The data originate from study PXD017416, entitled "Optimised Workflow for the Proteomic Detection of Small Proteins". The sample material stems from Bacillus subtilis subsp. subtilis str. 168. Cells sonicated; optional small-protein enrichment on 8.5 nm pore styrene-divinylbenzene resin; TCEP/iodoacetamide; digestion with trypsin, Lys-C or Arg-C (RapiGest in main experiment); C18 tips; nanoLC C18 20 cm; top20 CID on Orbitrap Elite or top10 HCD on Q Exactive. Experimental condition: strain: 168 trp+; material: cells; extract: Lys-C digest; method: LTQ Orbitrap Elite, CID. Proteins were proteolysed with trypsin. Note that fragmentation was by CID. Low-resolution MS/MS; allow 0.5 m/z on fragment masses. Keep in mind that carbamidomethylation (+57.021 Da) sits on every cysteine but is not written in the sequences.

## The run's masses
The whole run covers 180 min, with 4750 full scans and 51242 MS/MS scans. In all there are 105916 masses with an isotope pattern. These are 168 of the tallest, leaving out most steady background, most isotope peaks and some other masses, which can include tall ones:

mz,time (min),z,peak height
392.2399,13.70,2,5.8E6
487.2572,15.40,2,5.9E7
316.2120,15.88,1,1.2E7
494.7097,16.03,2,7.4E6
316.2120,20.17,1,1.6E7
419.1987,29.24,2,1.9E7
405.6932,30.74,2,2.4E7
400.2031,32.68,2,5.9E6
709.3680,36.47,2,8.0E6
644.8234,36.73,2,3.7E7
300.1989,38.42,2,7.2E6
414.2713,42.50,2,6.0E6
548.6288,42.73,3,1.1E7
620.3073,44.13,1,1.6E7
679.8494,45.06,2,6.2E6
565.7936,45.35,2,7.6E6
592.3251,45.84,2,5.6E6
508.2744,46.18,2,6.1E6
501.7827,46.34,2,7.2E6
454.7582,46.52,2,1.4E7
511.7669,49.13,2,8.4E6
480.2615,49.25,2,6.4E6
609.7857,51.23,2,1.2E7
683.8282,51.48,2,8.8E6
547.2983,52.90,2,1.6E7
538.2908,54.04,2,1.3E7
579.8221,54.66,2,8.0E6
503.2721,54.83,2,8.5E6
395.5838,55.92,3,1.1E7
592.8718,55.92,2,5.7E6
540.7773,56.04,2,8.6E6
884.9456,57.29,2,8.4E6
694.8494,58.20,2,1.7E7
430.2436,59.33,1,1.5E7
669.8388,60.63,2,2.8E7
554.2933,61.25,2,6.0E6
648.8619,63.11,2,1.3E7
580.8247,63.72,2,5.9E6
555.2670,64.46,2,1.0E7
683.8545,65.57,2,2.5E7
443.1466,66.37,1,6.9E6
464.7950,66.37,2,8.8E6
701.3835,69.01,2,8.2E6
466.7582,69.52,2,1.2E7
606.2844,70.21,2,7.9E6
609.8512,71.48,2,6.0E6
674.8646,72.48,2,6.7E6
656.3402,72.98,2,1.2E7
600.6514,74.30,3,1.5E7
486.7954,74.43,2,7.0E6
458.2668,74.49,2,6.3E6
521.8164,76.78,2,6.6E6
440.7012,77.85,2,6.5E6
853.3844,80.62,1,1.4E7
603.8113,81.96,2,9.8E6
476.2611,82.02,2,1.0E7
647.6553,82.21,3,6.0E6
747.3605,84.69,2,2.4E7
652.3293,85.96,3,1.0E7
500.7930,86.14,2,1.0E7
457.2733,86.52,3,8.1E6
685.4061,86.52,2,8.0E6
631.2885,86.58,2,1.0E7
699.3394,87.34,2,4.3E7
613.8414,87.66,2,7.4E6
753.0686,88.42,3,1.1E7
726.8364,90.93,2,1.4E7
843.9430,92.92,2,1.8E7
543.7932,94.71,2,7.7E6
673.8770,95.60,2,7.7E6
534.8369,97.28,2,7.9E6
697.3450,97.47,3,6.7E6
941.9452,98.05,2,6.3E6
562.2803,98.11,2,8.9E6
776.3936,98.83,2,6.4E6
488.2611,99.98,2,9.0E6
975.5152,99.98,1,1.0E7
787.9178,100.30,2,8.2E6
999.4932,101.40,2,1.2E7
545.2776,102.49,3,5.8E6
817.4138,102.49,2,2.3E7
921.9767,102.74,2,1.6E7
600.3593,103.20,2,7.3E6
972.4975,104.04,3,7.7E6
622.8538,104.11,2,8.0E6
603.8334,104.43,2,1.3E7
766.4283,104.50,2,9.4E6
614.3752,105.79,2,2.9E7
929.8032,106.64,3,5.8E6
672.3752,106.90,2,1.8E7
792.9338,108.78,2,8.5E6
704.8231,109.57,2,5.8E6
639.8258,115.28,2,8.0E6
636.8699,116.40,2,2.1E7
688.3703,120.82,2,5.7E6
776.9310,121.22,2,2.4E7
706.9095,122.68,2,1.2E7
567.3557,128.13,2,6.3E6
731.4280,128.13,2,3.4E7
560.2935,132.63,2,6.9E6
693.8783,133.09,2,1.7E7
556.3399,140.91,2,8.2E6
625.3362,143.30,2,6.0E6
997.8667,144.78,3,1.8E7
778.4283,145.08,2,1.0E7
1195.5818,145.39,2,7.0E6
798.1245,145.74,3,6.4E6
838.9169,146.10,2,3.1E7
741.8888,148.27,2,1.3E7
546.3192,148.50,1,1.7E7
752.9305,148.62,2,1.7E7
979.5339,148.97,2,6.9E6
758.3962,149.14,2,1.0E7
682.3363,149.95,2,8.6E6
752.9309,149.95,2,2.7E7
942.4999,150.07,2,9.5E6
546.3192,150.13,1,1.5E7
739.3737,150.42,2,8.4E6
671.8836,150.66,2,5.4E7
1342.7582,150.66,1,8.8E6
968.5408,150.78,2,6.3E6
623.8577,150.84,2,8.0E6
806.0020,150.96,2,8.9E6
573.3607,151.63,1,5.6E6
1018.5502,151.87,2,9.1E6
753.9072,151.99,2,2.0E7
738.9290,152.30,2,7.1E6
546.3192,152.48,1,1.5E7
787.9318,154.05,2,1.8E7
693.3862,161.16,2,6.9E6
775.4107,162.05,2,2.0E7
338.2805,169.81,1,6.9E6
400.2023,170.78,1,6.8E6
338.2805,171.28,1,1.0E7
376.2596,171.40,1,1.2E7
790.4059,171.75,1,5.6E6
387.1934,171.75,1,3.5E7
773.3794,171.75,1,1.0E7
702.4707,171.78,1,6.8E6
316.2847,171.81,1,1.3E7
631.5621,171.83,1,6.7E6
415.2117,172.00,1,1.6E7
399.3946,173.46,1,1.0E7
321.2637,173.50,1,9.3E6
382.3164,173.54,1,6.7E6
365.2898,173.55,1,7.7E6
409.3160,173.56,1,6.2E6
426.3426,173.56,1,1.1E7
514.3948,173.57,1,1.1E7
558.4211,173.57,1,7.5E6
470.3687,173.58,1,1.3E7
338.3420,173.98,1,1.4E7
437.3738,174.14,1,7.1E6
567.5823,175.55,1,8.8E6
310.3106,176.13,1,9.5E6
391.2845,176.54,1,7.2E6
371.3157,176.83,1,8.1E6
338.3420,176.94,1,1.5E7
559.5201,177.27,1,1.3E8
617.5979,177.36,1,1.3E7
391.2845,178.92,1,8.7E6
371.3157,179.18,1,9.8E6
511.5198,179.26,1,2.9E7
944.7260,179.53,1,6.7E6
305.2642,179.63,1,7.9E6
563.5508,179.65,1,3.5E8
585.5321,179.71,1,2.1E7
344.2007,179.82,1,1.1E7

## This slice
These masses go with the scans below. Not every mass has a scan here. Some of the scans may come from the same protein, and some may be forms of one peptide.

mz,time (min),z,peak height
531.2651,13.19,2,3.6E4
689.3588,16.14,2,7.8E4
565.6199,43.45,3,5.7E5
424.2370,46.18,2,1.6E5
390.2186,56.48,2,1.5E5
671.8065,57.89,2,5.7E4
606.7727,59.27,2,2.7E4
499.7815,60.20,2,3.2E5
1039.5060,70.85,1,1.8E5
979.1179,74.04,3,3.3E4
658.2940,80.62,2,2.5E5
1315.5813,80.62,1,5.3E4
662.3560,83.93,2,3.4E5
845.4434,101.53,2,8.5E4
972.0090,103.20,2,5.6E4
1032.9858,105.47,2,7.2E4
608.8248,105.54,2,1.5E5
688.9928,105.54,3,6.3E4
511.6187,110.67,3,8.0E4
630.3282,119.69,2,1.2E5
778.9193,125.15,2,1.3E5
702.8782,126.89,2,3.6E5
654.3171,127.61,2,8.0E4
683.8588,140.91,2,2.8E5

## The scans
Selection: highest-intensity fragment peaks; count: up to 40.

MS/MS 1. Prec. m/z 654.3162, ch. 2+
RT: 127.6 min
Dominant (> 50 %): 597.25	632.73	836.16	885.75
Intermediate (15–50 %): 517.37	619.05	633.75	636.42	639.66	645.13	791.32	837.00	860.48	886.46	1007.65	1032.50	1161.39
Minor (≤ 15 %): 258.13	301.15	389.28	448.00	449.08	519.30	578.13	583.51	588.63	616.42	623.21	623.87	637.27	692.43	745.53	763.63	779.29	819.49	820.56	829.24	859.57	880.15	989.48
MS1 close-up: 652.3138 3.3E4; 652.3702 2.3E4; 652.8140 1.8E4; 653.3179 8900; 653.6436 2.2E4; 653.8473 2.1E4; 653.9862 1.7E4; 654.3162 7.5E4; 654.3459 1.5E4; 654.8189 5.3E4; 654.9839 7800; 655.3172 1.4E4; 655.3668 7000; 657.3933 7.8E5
Likeliest peptide: [Carbamyl]-AWFDEVQLEK (prob. 0.80)
Protein: tRNA nuclease WapA (wapA, Q07833), if the peptide is right
Assignments: y2-H2O at 258.13; b2 at 301.15; y3 at 389.28; y4 at 517.37; y9^2+ at 597.25; y5 at 616.42; b5 at 692.43; y6 at 745.53; b6 at 791.32; y7 at 860.48; y8-H2O at 989.48; y8 at 1007.65; b8 at 1032.50

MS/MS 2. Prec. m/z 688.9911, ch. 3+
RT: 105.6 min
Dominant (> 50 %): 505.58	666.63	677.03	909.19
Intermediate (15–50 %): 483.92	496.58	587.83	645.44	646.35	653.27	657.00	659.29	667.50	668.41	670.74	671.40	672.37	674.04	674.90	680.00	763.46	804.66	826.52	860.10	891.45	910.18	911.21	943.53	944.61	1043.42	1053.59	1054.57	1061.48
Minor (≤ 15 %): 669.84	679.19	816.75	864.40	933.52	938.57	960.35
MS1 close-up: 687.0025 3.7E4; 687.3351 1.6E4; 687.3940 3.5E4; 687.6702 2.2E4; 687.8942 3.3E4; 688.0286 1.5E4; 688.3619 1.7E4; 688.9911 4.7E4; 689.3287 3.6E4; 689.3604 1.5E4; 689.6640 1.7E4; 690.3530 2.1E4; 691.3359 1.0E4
Likeliest peptide: [Carbamyl]-EHLSFFEQLQNSQSEAK (prob. 0.80)
Protein: Uncharacterized protein YwpF (ywpF, P94588), if the peptide is right
Assignments: b9^2+ at 587.83; y7 at 763.46; b13^2+ at 816.75; b14^2+ at 860.10; y8 at 891.45; b7 at 933.52; b16^2+ at 960.35; b8 at 1061.48

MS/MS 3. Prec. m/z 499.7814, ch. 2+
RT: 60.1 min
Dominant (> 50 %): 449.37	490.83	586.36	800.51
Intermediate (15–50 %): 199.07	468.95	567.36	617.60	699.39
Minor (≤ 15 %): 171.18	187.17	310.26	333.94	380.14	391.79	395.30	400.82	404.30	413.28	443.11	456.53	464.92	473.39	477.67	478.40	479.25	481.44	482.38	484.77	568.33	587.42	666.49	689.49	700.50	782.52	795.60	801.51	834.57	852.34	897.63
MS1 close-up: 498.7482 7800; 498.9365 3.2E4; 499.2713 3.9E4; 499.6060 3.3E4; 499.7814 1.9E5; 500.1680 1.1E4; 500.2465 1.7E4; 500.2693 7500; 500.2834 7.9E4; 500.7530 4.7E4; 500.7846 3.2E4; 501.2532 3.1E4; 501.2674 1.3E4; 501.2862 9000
Likeliest peptide: TPTILYYK (prob. 0.99)
Protein: SPbeta prophage-derived disulfide bond formation protein A (bdbA, P68569)
Assignments: a2 at 171.18; b2 at 199.07; y2 at 310.26; y6-H2O^2+ at 391.79; b4-H2O at 395.30; y6^2+ at 400.82; b4 at 413.28; y7^2+ at 449.37; y3 at 473.39; prec-H2O^2+ at 490.83; y4 at 586.36; y4 iso1 at 587.42; b6 at 689.49; y5 at 699.39; y5 iso1 at 700.50; y6-H2O at 782.52; y6 at 800.51; y6 iso1 at 801.51; b7-H2O at 834.57; b7 at 852.34; y7 at 897.63

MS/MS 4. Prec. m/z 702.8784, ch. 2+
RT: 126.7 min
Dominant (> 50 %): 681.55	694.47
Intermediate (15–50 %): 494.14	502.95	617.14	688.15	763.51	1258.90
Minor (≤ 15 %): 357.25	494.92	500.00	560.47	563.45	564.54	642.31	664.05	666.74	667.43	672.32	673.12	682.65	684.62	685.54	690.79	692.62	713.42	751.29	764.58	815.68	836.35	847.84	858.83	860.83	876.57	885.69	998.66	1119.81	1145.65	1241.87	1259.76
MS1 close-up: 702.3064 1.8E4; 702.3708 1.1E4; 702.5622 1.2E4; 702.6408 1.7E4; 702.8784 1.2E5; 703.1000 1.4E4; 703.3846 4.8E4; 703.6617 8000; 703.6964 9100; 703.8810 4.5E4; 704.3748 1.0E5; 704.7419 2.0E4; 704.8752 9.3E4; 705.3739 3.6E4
Likeliest peptide: [Carbamyl]-ELDQIAERFIK (prob. 0.90)
Protein: Methionine aminopeptidase 1 (map, P19994)
Assignments: y8-H2O^2+ at 494.14; y8^2+ at 502.95; y9^2+ at 560.47; y4 at 563.45; y4 iso1 at 564.54; y10^2+ at 617.14; b5 at 642.31; y5 at 692.62; b6 at 713.42; y6 at 763.51; y6 iso1 at 764.58; y7 at 876.57; b8 at 998.66; y9 at 1119.81; b9 at 1145.65; b10-NH3 at 1241.87; b10 at 1258.90; b10 iso1 at 1259.76

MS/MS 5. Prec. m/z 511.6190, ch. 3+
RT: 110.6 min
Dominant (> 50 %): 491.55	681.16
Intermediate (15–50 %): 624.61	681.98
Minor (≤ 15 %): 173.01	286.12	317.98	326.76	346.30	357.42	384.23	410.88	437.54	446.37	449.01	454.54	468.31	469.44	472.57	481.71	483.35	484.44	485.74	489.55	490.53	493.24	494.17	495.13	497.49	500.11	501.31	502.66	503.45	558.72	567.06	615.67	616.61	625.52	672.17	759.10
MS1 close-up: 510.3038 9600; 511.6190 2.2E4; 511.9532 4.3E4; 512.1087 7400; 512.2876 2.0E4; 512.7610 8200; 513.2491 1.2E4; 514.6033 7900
Against scan 4, the neutral mass is about 128.09 Da heavier. Shifted by that mass, divided by the ion's charge: that scan's y8^2+ to 567.06 (y9^2+ here), y9^2+ to 624.61 (y10^2+ here), y10^2+ to 681.16 (y11^2+ here).
Likeliest peptide: [Carbamyl]-ELDQIAERFIKK (prob. 0.85)
Protein: Methionine aminopeptidase 1 (map, P19994)
Assignments: b1 at 173.01; y7^2+ at 446.37; y8^2+ at 502.66; y9^2+ at 567.06; y10^2+ at 624.61; y11^2+ at 681.16

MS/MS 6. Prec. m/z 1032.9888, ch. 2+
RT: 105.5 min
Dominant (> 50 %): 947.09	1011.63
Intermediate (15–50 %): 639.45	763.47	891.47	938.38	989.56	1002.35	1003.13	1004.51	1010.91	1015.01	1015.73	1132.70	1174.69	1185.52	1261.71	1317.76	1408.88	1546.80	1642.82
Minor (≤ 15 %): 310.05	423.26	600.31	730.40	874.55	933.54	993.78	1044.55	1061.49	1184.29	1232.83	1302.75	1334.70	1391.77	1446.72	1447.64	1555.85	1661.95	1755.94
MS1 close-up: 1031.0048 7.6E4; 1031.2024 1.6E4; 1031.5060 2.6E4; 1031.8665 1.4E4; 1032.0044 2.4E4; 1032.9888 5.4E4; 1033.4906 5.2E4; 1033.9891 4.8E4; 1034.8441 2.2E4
Likeliest peptide: [Carbamyl]-EHLSFFEQLQNSQSEAK (prob. 0.85)
Protein: Uncharacterized protein YwpF (ywpF, P94588)
Assignments: b2 at 310.05; b3 at 423.26; b5-H2O at 639.45; y7 at 763.47; y8-NH3 at 874.55; y8 at 891.47; b7 at 933.54; y16^2+ at 947.09; y9 at 1004.51; b8-NH3 at 1044.55; b8 at 1061.49; y10 at 1132.70; b9 at 1174.69; y11 at 1261.71; b10 at 1302.75; y12-NH3 at 1391.77; y12 at 1408.88; y13 at 1555.85; y14 at 1642.82; y15 at 1755.94

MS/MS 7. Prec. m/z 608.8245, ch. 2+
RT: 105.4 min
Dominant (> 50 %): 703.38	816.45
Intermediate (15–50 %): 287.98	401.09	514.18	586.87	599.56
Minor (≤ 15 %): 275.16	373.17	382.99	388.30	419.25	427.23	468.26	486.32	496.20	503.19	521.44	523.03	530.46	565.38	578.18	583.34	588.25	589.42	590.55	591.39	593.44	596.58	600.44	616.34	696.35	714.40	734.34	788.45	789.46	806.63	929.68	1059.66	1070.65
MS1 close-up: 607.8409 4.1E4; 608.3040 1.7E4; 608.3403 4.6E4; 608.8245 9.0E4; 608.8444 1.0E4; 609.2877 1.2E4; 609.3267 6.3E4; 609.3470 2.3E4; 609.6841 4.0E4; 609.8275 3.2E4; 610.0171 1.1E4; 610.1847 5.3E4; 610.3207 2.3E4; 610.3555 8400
Likeliest peptide: DGDIISIDIGAK (prob. 0.99)
Protein: Methionine aminopeptidase 1 (map, P19994)
Assignments: y3 at 275.16; b3 at 287.98; a4 at 373.17; b4-H2O at 382.99; y4 at 388.30; b4 at 401.09; a5 or y5-NH3 at 486.32; b5-H2O at 496.20; y5 at 503.19; b5 at 514.18; b6-H2O at 583.34; prec-H2O^2+ at 599.56; y6 at 616.34; b7-H2O at 696.35; y7 at 703.38; b7 at 714.40; y8 at 816.45; y9 at 929.68; b11 at 1070.65

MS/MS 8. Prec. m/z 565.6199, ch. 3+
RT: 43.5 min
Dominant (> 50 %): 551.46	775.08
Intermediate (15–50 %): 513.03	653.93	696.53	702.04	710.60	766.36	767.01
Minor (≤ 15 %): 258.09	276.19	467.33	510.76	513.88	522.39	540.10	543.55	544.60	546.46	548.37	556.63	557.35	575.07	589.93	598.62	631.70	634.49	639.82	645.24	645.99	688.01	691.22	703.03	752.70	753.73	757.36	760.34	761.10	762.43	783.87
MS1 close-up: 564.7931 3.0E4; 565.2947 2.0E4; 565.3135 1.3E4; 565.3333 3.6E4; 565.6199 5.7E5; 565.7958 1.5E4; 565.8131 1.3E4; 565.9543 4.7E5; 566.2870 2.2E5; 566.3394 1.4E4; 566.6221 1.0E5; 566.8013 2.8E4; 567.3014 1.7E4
Likeliest peptide: [Carbamyl]-DRLEGYRSASQIEK (prob. 0.80)
Protein: SPbeta prophage-derived disulfide bond formation protein A (bdbA, P68569), if the peptide is right
Assignments: y2-H2O at 258.09; y2 at 276.19; b7^2+ at 467.33; b8^2+ at 510.76; y13^3+ at 513.03; b9^2+ at 546.46; b4 at 557.35; b10^2+ at 589.93; y11^2+ at 634.49; b11-H2O^2+ or b11-NH3^2+ at 645.24; b11^2+ at 653.93; b12^2+ at 710.60; y7 at 762.43; b13^2+ at 775.08

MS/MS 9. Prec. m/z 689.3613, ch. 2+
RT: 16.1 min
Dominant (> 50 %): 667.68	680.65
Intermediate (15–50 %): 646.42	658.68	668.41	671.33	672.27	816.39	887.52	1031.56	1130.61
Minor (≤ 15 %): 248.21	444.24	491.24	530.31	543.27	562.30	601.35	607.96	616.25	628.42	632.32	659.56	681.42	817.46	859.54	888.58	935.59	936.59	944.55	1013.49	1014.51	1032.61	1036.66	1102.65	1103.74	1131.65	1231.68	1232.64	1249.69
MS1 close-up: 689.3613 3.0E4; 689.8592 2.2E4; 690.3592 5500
Likeliest peptide: [Carbamyl]-AARTSASQAGSVTK (prob. 0.85)
Protein: tRNA nuclease WapA (wapA, Q07833)
Assignments: y2 at 248.21; b9^2+ at 444.24; y5 at 491.24; b5 at 530.31; y6 at 562.30; b6 at 601.35; y13^2+ at 632.32; b7-NH3 at 671.33; prec-H2O^2+ at 680.65; b8 at 816.39; b8 iso1 at 817.46; a9 at 859.54; b9 at 887.52; b9 iso1 at 888.58; y10 at 935.59; b10 at 944.55; b11-H2O at 1013.49; b11 at 1031.56; b11 iso1 at 1032.61; y11 at 1036.66; a12 at 1102.65; b12 at 1130.61; b12 iso1 at 1131.65; b13 at 1231.68; b13 iso1 at 1232.64

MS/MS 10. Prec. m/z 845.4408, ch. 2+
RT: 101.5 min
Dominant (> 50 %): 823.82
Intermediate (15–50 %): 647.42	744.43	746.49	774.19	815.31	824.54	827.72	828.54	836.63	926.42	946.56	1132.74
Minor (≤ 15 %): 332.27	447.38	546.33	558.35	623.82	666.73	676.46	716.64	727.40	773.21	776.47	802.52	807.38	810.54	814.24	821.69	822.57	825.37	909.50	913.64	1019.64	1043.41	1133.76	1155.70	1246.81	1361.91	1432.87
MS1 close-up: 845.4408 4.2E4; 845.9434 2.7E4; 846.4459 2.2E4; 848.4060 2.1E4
Likeliest peptide: [Carbamyl]-TLADNWTVVTVDGKK (prob. 0.85)
Protein: Methionine aminopeptidase 1 (map, P19994)
Assignments: y3 at 332.27; y4 at 447.38; y5 at 546.33; b5 at 558.35; y11^2+ at 623.82; y6 at 647.42; b6-NH3 at 727.40; b6 at 744.43; y7 at 746.49; prec-H2O^2+ at 836.63; b8-H2O at 926.42; y9 at 946.56; y10 at 1132.74; y10 iso1 at 1133.76; y11 at 1246.81; y12 at 1361.91; y13 at 1432.87

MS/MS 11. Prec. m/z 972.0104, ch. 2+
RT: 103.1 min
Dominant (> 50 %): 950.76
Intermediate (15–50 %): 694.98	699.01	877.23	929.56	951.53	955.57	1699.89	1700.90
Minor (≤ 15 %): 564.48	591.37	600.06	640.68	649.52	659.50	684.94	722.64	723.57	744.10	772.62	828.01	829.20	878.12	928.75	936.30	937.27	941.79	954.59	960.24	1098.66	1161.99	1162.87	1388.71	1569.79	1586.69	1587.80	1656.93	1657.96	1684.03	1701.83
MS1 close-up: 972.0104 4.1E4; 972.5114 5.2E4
Likeliest peptide: [Carbamyl]-FPSGTQEWNRAAVVIPK (prob. 0.40)
Protein: tRNA nuclease WapA (wapA, Q07833), if the peptide is right
Assignments: b11^2+ at 659.50; b12^2+ at 694.98; y16^2+ at 877.23; b12 at 1388.71; b14-NH3 at 1569.79; b14 at 1586.69; b15 at 1699.89; b15 iso1 at 1700.90

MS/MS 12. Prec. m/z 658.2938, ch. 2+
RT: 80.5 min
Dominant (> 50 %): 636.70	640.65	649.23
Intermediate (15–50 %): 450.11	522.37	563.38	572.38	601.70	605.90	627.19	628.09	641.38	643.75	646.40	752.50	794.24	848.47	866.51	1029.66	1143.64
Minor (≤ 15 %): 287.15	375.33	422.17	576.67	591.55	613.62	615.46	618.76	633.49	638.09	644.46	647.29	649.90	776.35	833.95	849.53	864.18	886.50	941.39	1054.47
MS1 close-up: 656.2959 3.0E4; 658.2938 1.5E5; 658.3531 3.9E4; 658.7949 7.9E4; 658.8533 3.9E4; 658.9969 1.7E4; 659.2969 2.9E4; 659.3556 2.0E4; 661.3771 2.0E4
Likeliest peptide: [Carbamyl]-ENYNTEFLDK (prob. 0.90)
Protein: SPbeta prophage-derived disulfide bond formation protein A (bdbA, P68569)
Assignments: b2 at 287.15; y3 at 375.33; a3 at 422.17; b3 at 450.11; y4 at 522.37; y9^2+ at 572.38; prec-H2O^2+ at 649.23; y6 at 752.50; b6-H2O at 776.35; b6 at 794.24; y7-H2O at 848.47; y7-H2O iso1 at 849.53; y7 at 866.51; b7 at 941.39; y8 at 1029.66; b8 at 1054.47; y9 at 1143.64

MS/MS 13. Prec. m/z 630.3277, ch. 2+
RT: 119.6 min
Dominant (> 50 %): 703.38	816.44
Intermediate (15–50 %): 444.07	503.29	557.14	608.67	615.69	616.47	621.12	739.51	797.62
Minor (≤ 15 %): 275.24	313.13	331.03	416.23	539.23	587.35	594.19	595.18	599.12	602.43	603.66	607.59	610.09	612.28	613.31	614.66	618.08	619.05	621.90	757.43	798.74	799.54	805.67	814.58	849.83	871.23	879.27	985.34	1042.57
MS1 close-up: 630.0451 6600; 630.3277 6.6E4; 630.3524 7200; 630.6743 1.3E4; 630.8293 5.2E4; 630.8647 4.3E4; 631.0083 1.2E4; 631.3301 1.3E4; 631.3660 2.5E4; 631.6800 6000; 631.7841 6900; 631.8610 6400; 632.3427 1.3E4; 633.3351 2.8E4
Relative to scan 7, this peptide measures about 43.01 Da heavier. The peaks in common include that scan's y3, y5, y7 and y8. Moved by the same mass: that scan's b3 to 331.03, b4 to 444.07, b5 to 557.14, b7 to 757.43.
Likeliest peptide: [Carbamyl]-DGDIISIDIGAK (prob. 0.85)
Protein: Methionine aminopeptidase 1 (map, P19994)
Assignments: y3 at 275.24; b3-H2O at 313.13; b3 at 331.03; a4 at 416.23; b4 at 444.07; y5 at 503.29; b5-H2O at 539.23; b5 at 557.14; prec-H2O^2+ at 621.12; y7 at 703.38; b7 at 757.43; y8 at 816.44; b9 at 985.34; b10 at 1042.57

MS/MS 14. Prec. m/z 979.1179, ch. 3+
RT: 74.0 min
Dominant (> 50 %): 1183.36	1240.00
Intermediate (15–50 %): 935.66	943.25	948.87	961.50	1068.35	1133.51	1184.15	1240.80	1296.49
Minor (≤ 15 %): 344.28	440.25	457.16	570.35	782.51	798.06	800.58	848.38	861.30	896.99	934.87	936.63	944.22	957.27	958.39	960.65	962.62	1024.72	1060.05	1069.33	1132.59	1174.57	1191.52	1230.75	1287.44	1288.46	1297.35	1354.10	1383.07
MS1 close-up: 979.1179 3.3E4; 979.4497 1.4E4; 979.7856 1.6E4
Likeliest peptide: NGGDILTESYEYDANGNRTTINSSASGK as its M+1 isotope (prob. 0.45); NGGDILTESYEYDAN[Deamidated]GNRTTINSSASGK (prob. 0.25); NGGDILTESYEYDANGNRTTIN[Deamidated]SSASGK (prob. 0.10); NGGDILTESYEYDANGN[Deamidated]RTTINSSASGK (prob. 0.05)
Deamidation and a 13C precursor both add about 1 Da.
Protein: tRNA nuclease WapA (wapA, Q07833)
Assignments (best match): b5-NH3 at 440.25; b5 at 457.16; b6 at 570.35; b8-H2O at 782.51; b8 at 800.58; y18^2+ at 943.25; y19^2+ at 1024.72; y20^2+ at 1068.35; y21^2+ at 1132.59; y22^2+ at 1183.36; y23-H2O^2+ at 1230.75; y23^2+ at 1240.00; y24^2+ at 1296.49; y25^2+ at 1354.10

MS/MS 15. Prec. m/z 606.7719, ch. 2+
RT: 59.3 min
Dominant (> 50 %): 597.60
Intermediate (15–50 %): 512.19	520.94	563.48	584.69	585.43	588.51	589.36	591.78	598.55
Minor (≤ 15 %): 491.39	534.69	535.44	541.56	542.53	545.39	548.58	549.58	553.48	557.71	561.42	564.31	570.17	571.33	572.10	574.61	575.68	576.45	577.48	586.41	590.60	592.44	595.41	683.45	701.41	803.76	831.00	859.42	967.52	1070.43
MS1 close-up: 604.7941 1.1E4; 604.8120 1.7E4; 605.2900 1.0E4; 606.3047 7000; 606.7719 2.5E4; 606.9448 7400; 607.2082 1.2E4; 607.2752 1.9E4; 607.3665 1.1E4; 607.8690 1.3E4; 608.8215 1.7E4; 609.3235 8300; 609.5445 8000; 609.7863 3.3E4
Likeliest peptide: not identified

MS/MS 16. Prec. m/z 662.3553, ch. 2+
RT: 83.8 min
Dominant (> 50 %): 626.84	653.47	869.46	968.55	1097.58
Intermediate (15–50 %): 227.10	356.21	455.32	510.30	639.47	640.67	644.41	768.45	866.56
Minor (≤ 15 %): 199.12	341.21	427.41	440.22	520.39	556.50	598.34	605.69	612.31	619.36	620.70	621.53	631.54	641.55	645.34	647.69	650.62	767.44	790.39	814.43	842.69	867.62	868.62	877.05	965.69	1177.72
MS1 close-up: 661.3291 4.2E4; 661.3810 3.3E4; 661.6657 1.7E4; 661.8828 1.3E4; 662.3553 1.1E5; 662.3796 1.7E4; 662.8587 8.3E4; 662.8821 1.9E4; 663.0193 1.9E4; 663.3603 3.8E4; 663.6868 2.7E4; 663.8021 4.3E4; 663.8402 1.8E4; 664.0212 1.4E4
Likeliest peptide: LLEVTEESLYK (prob. 0.99)
Protein: Methionine aminopeptidase 1 (map, P19994)
Assignments: a2 at 199.12; b2 at 227.10; b3 at 356.21; a4 at 427.41; b4 at 455.32; y4 at 510.30; b5 at 556.50; y5 at 639.47; prec-H2O^2+ at 653.47; y6 at 768.45; b7 at 814.43; y7 at 869.46; y8 at 968.55; y9 at 1097.58; b10 at 1177.72

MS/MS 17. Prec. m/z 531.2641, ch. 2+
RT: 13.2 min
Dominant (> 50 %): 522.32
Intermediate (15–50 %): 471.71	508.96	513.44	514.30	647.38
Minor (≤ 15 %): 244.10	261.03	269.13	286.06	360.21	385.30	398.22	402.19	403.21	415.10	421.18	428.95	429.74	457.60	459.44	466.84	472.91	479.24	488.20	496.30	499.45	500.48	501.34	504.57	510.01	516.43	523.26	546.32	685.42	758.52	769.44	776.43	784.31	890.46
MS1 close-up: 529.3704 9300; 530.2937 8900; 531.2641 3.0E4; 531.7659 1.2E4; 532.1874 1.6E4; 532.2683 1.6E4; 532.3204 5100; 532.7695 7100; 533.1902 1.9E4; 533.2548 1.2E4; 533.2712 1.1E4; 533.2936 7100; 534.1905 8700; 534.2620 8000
Likeliest peptide: NGNETSVVNK (prob. 0.99)
Protein: tRNA nuclease WapA (wapA, Q07833)
Assignments: y2-NH3 at 244.10; y2 at 261.03; b3-NH3 at 269.13; b3 at 286.06; y3 at 360.21; b4-NH3 at 398.22; b4 at 415.10; a5 at 488.20; prec-H2O^2+ at 522.32; y5 at 546.32; y6 at 647.38; b7-NH3 at 685.42; y7 at 776.43; b8-NH3 at 784.31; y8 at 890.46

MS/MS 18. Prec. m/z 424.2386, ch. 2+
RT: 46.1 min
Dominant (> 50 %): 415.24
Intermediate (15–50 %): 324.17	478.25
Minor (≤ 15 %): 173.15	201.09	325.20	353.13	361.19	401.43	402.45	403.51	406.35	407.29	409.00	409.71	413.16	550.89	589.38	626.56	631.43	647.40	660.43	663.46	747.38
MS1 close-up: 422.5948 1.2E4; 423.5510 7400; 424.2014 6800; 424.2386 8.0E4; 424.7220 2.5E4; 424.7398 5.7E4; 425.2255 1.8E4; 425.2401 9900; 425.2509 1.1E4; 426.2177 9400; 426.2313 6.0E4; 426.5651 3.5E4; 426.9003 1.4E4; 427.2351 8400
Likeliest peptide: none found

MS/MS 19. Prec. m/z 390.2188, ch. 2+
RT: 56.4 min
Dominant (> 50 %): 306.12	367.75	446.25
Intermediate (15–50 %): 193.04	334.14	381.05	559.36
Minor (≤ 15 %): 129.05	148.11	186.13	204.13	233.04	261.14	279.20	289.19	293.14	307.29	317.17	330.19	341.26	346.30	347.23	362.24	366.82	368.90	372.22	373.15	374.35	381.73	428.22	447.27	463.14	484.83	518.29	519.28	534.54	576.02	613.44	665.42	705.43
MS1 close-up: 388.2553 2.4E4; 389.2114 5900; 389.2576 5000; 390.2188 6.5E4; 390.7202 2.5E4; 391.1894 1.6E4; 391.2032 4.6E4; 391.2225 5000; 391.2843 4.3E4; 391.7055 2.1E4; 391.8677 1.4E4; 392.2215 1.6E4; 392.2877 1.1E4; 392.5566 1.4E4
Likeliest peptide: YLGEIGK (prob. 0.55); YGLEIGK (prob. 0.20)
The order of two neighbouring residues is in doubt.
Protein: Sensor histidine kinase ComP (comP, Q99027), if the peptide is right
Assignments (best match): y1-H2O at 129.05; y2-H2O at 186.13; y2 at 204.13; a3 at 306.12; y3 at 317.17; b3 at 334.14; prec-H2O^2+ at 381.05; y4-H2O at 428.22; y4 at 446.25; y4 iso1 at 447.27; b4 at 463.14

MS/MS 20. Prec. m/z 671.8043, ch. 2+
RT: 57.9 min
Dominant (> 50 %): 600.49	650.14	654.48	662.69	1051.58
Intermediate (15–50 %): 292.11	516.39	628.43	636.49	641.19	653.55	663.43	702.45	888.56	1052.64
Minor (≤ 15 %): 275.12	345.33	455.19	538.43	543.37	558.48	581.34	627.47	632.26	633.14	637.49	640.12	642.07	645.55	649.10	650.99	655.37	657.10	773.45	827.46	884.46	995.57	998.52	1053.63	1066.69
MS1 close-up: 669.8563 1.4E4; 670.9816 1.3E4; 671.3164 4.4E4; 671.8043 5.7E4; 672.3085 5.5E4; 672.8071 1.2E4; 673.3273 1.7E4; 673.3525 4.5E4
Likeliest peptide: YQYDAWGNPTK (prob. 0.99)
Protein: tRNA nuclease WapA (wapA, Q07833)
Assignments: b2-NH3 at 275.12; b2 at 292.11; y3 at 345.33; b3 at 455.19; y5 at 516.39; y10-H2O^2+ at 581.34; prec-H2O^2+ at 662.69; y6 at 702.45; y7 at 773.45; b6 at 827.46; b7 at 884.46; y8 at 888.56; b8 at 998.52; y9 at 1051.58; y9 iso1 at 1052.64

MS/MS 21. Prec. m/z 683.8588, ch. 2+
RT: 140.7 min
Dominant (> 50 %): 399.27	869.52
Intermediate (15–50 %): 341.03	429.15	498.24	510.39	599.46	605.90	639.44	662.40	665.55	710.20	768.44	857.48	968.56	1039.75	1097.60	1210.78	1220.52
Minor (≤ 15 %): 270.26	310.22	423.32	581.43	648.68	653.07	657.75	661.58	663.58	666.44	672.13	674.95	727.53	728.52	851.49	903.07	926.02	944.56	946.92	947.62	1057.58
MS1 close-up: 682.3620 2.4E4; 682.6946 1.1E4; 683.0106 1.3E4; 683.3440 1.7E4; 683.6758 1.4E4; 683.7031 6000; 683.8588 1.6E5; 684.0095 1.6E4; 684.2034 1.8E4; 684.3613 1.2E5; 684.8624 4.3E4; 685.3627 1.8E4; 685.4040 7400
Compared with scan 16, this peptide measures about 43.01 Da heavier. Recurring here: scan 16's y4, y5, y6, y7, y8 and y9. Shifted by that mass: that scan's b2 to 270.26, b3 to 399.27, b4 to 498.24, b5 to 599.46, b7 to 857.48.
Likeliest peptide: [Carbamyl]-LLEVTEESLYK (prob. 0.90)
Protein: Methionine aminopeptidase 1 (map, P19994)
Assignments: b2 at 270.26; y2 at 310.22; b3 at 399.27; y3 at 423.32; b4 at 498.24; y4 at 510.39; b5-H2O at 581.43; b5 at 599.46; y10^2+ at 605.90; y5 at 639.44; prec-H2O^2+ at 674.95; y6 at 768.44; y7-H2O at 851.49; b7 at 857.48; y7 at 869.52; b8 at 944.56; y8 at 968.56; b9 at 1057.58; y9 at 1097.60; y10 at 1210.78; b10 at 1220.52

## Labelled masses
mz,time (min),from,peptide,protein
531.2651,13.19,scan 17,NGNETSVVNK,wapA
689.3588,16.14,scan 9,[Carbamyl]-AARTSASQAGSVTK,wapA
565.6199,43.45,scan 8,[Carbamyl]-DRLEGYRSASQIEK (uncertain),"bdbA, if the peptide is right"
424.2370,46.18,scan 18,no label,-
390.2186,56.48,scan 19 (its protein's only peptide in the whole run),YLGEIGK (uncertain),"comP, if the peptide is right (rests on one peptide)"
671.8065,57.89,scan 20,YQYDAWGNPTK,wapA
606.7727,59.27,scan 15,no label,-
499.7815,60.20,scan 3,TPTILYYK,bdbA
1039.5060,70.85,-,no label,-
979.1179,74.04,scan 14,NGGDILTESYEYDANGNRTTINSSASGK as its M+1 isotope (uncertain),wapA
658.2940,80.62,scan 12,[Carbamyl]-ENYNTEFLDK,bdbA
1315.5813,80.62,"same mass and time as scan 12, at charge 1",[Carbamyl]-ENYNTEFLDK,bdbA
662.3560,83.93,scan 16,LLEVTEESLYK,map
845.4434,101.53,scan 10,[Carbamyl]-TLADNWTVVTVDGKK,map
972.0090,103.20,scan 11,[Carbamyl]-FPSGTQEWNRAAVVIPK (only a guess),"wapA, if the peptide is right"
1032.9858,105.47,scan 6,[Carbamyl]-EHLSFFEQLQNSQSEAK,ywpF
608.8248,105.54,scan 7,DGDIISIDIGAK,map
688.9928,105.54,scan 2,[Carbamyl]-EHLSFFEQLQNSQSEAK (uncertain),"ywpF, if the peptide is right"
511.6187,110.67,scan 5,[Carbamyl]-ELDQIAERFIKK,map
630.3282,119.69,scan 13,[Carbamyl]-DGDIISIDIGAK,map
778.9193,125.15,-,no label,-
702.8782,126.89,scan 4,[Carbamyl]-ELDQIAERFIK,map
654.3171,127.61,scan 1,[Carbamyl]-AWFDEVQLEK (uncertain),"wapA, if the peptide is right"
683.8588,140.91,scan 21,[Carbamyl]-LLEVTEESLYK,map

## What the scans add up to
- Scans 3 and 12: 2 peptides of SPbeta prophage-derived disulfide bond formation protein A (bdbA, P68569). These scans cover residues 88-97 and 103-110 of its 137 residues. Scan 8 may belong here too.
- Scans 4, 5, 7, 10, 13, 16 and 21: 5 peptides of Methionine aminopeptidase 1 (map, P19994). These scans cover residues 39-50, 87-98, 122-132 and 213-227 of its 248 residues.
- Scans 9, 14, 17 and 20: 4 peptides of tRNA nuclease WapA (wapA, Q07833). These scans cover residues 1491-1504, 1767-1776, 1887-1914 and 2102-2112 of its 2334 residues. Scans 1 and 11 may belong here too.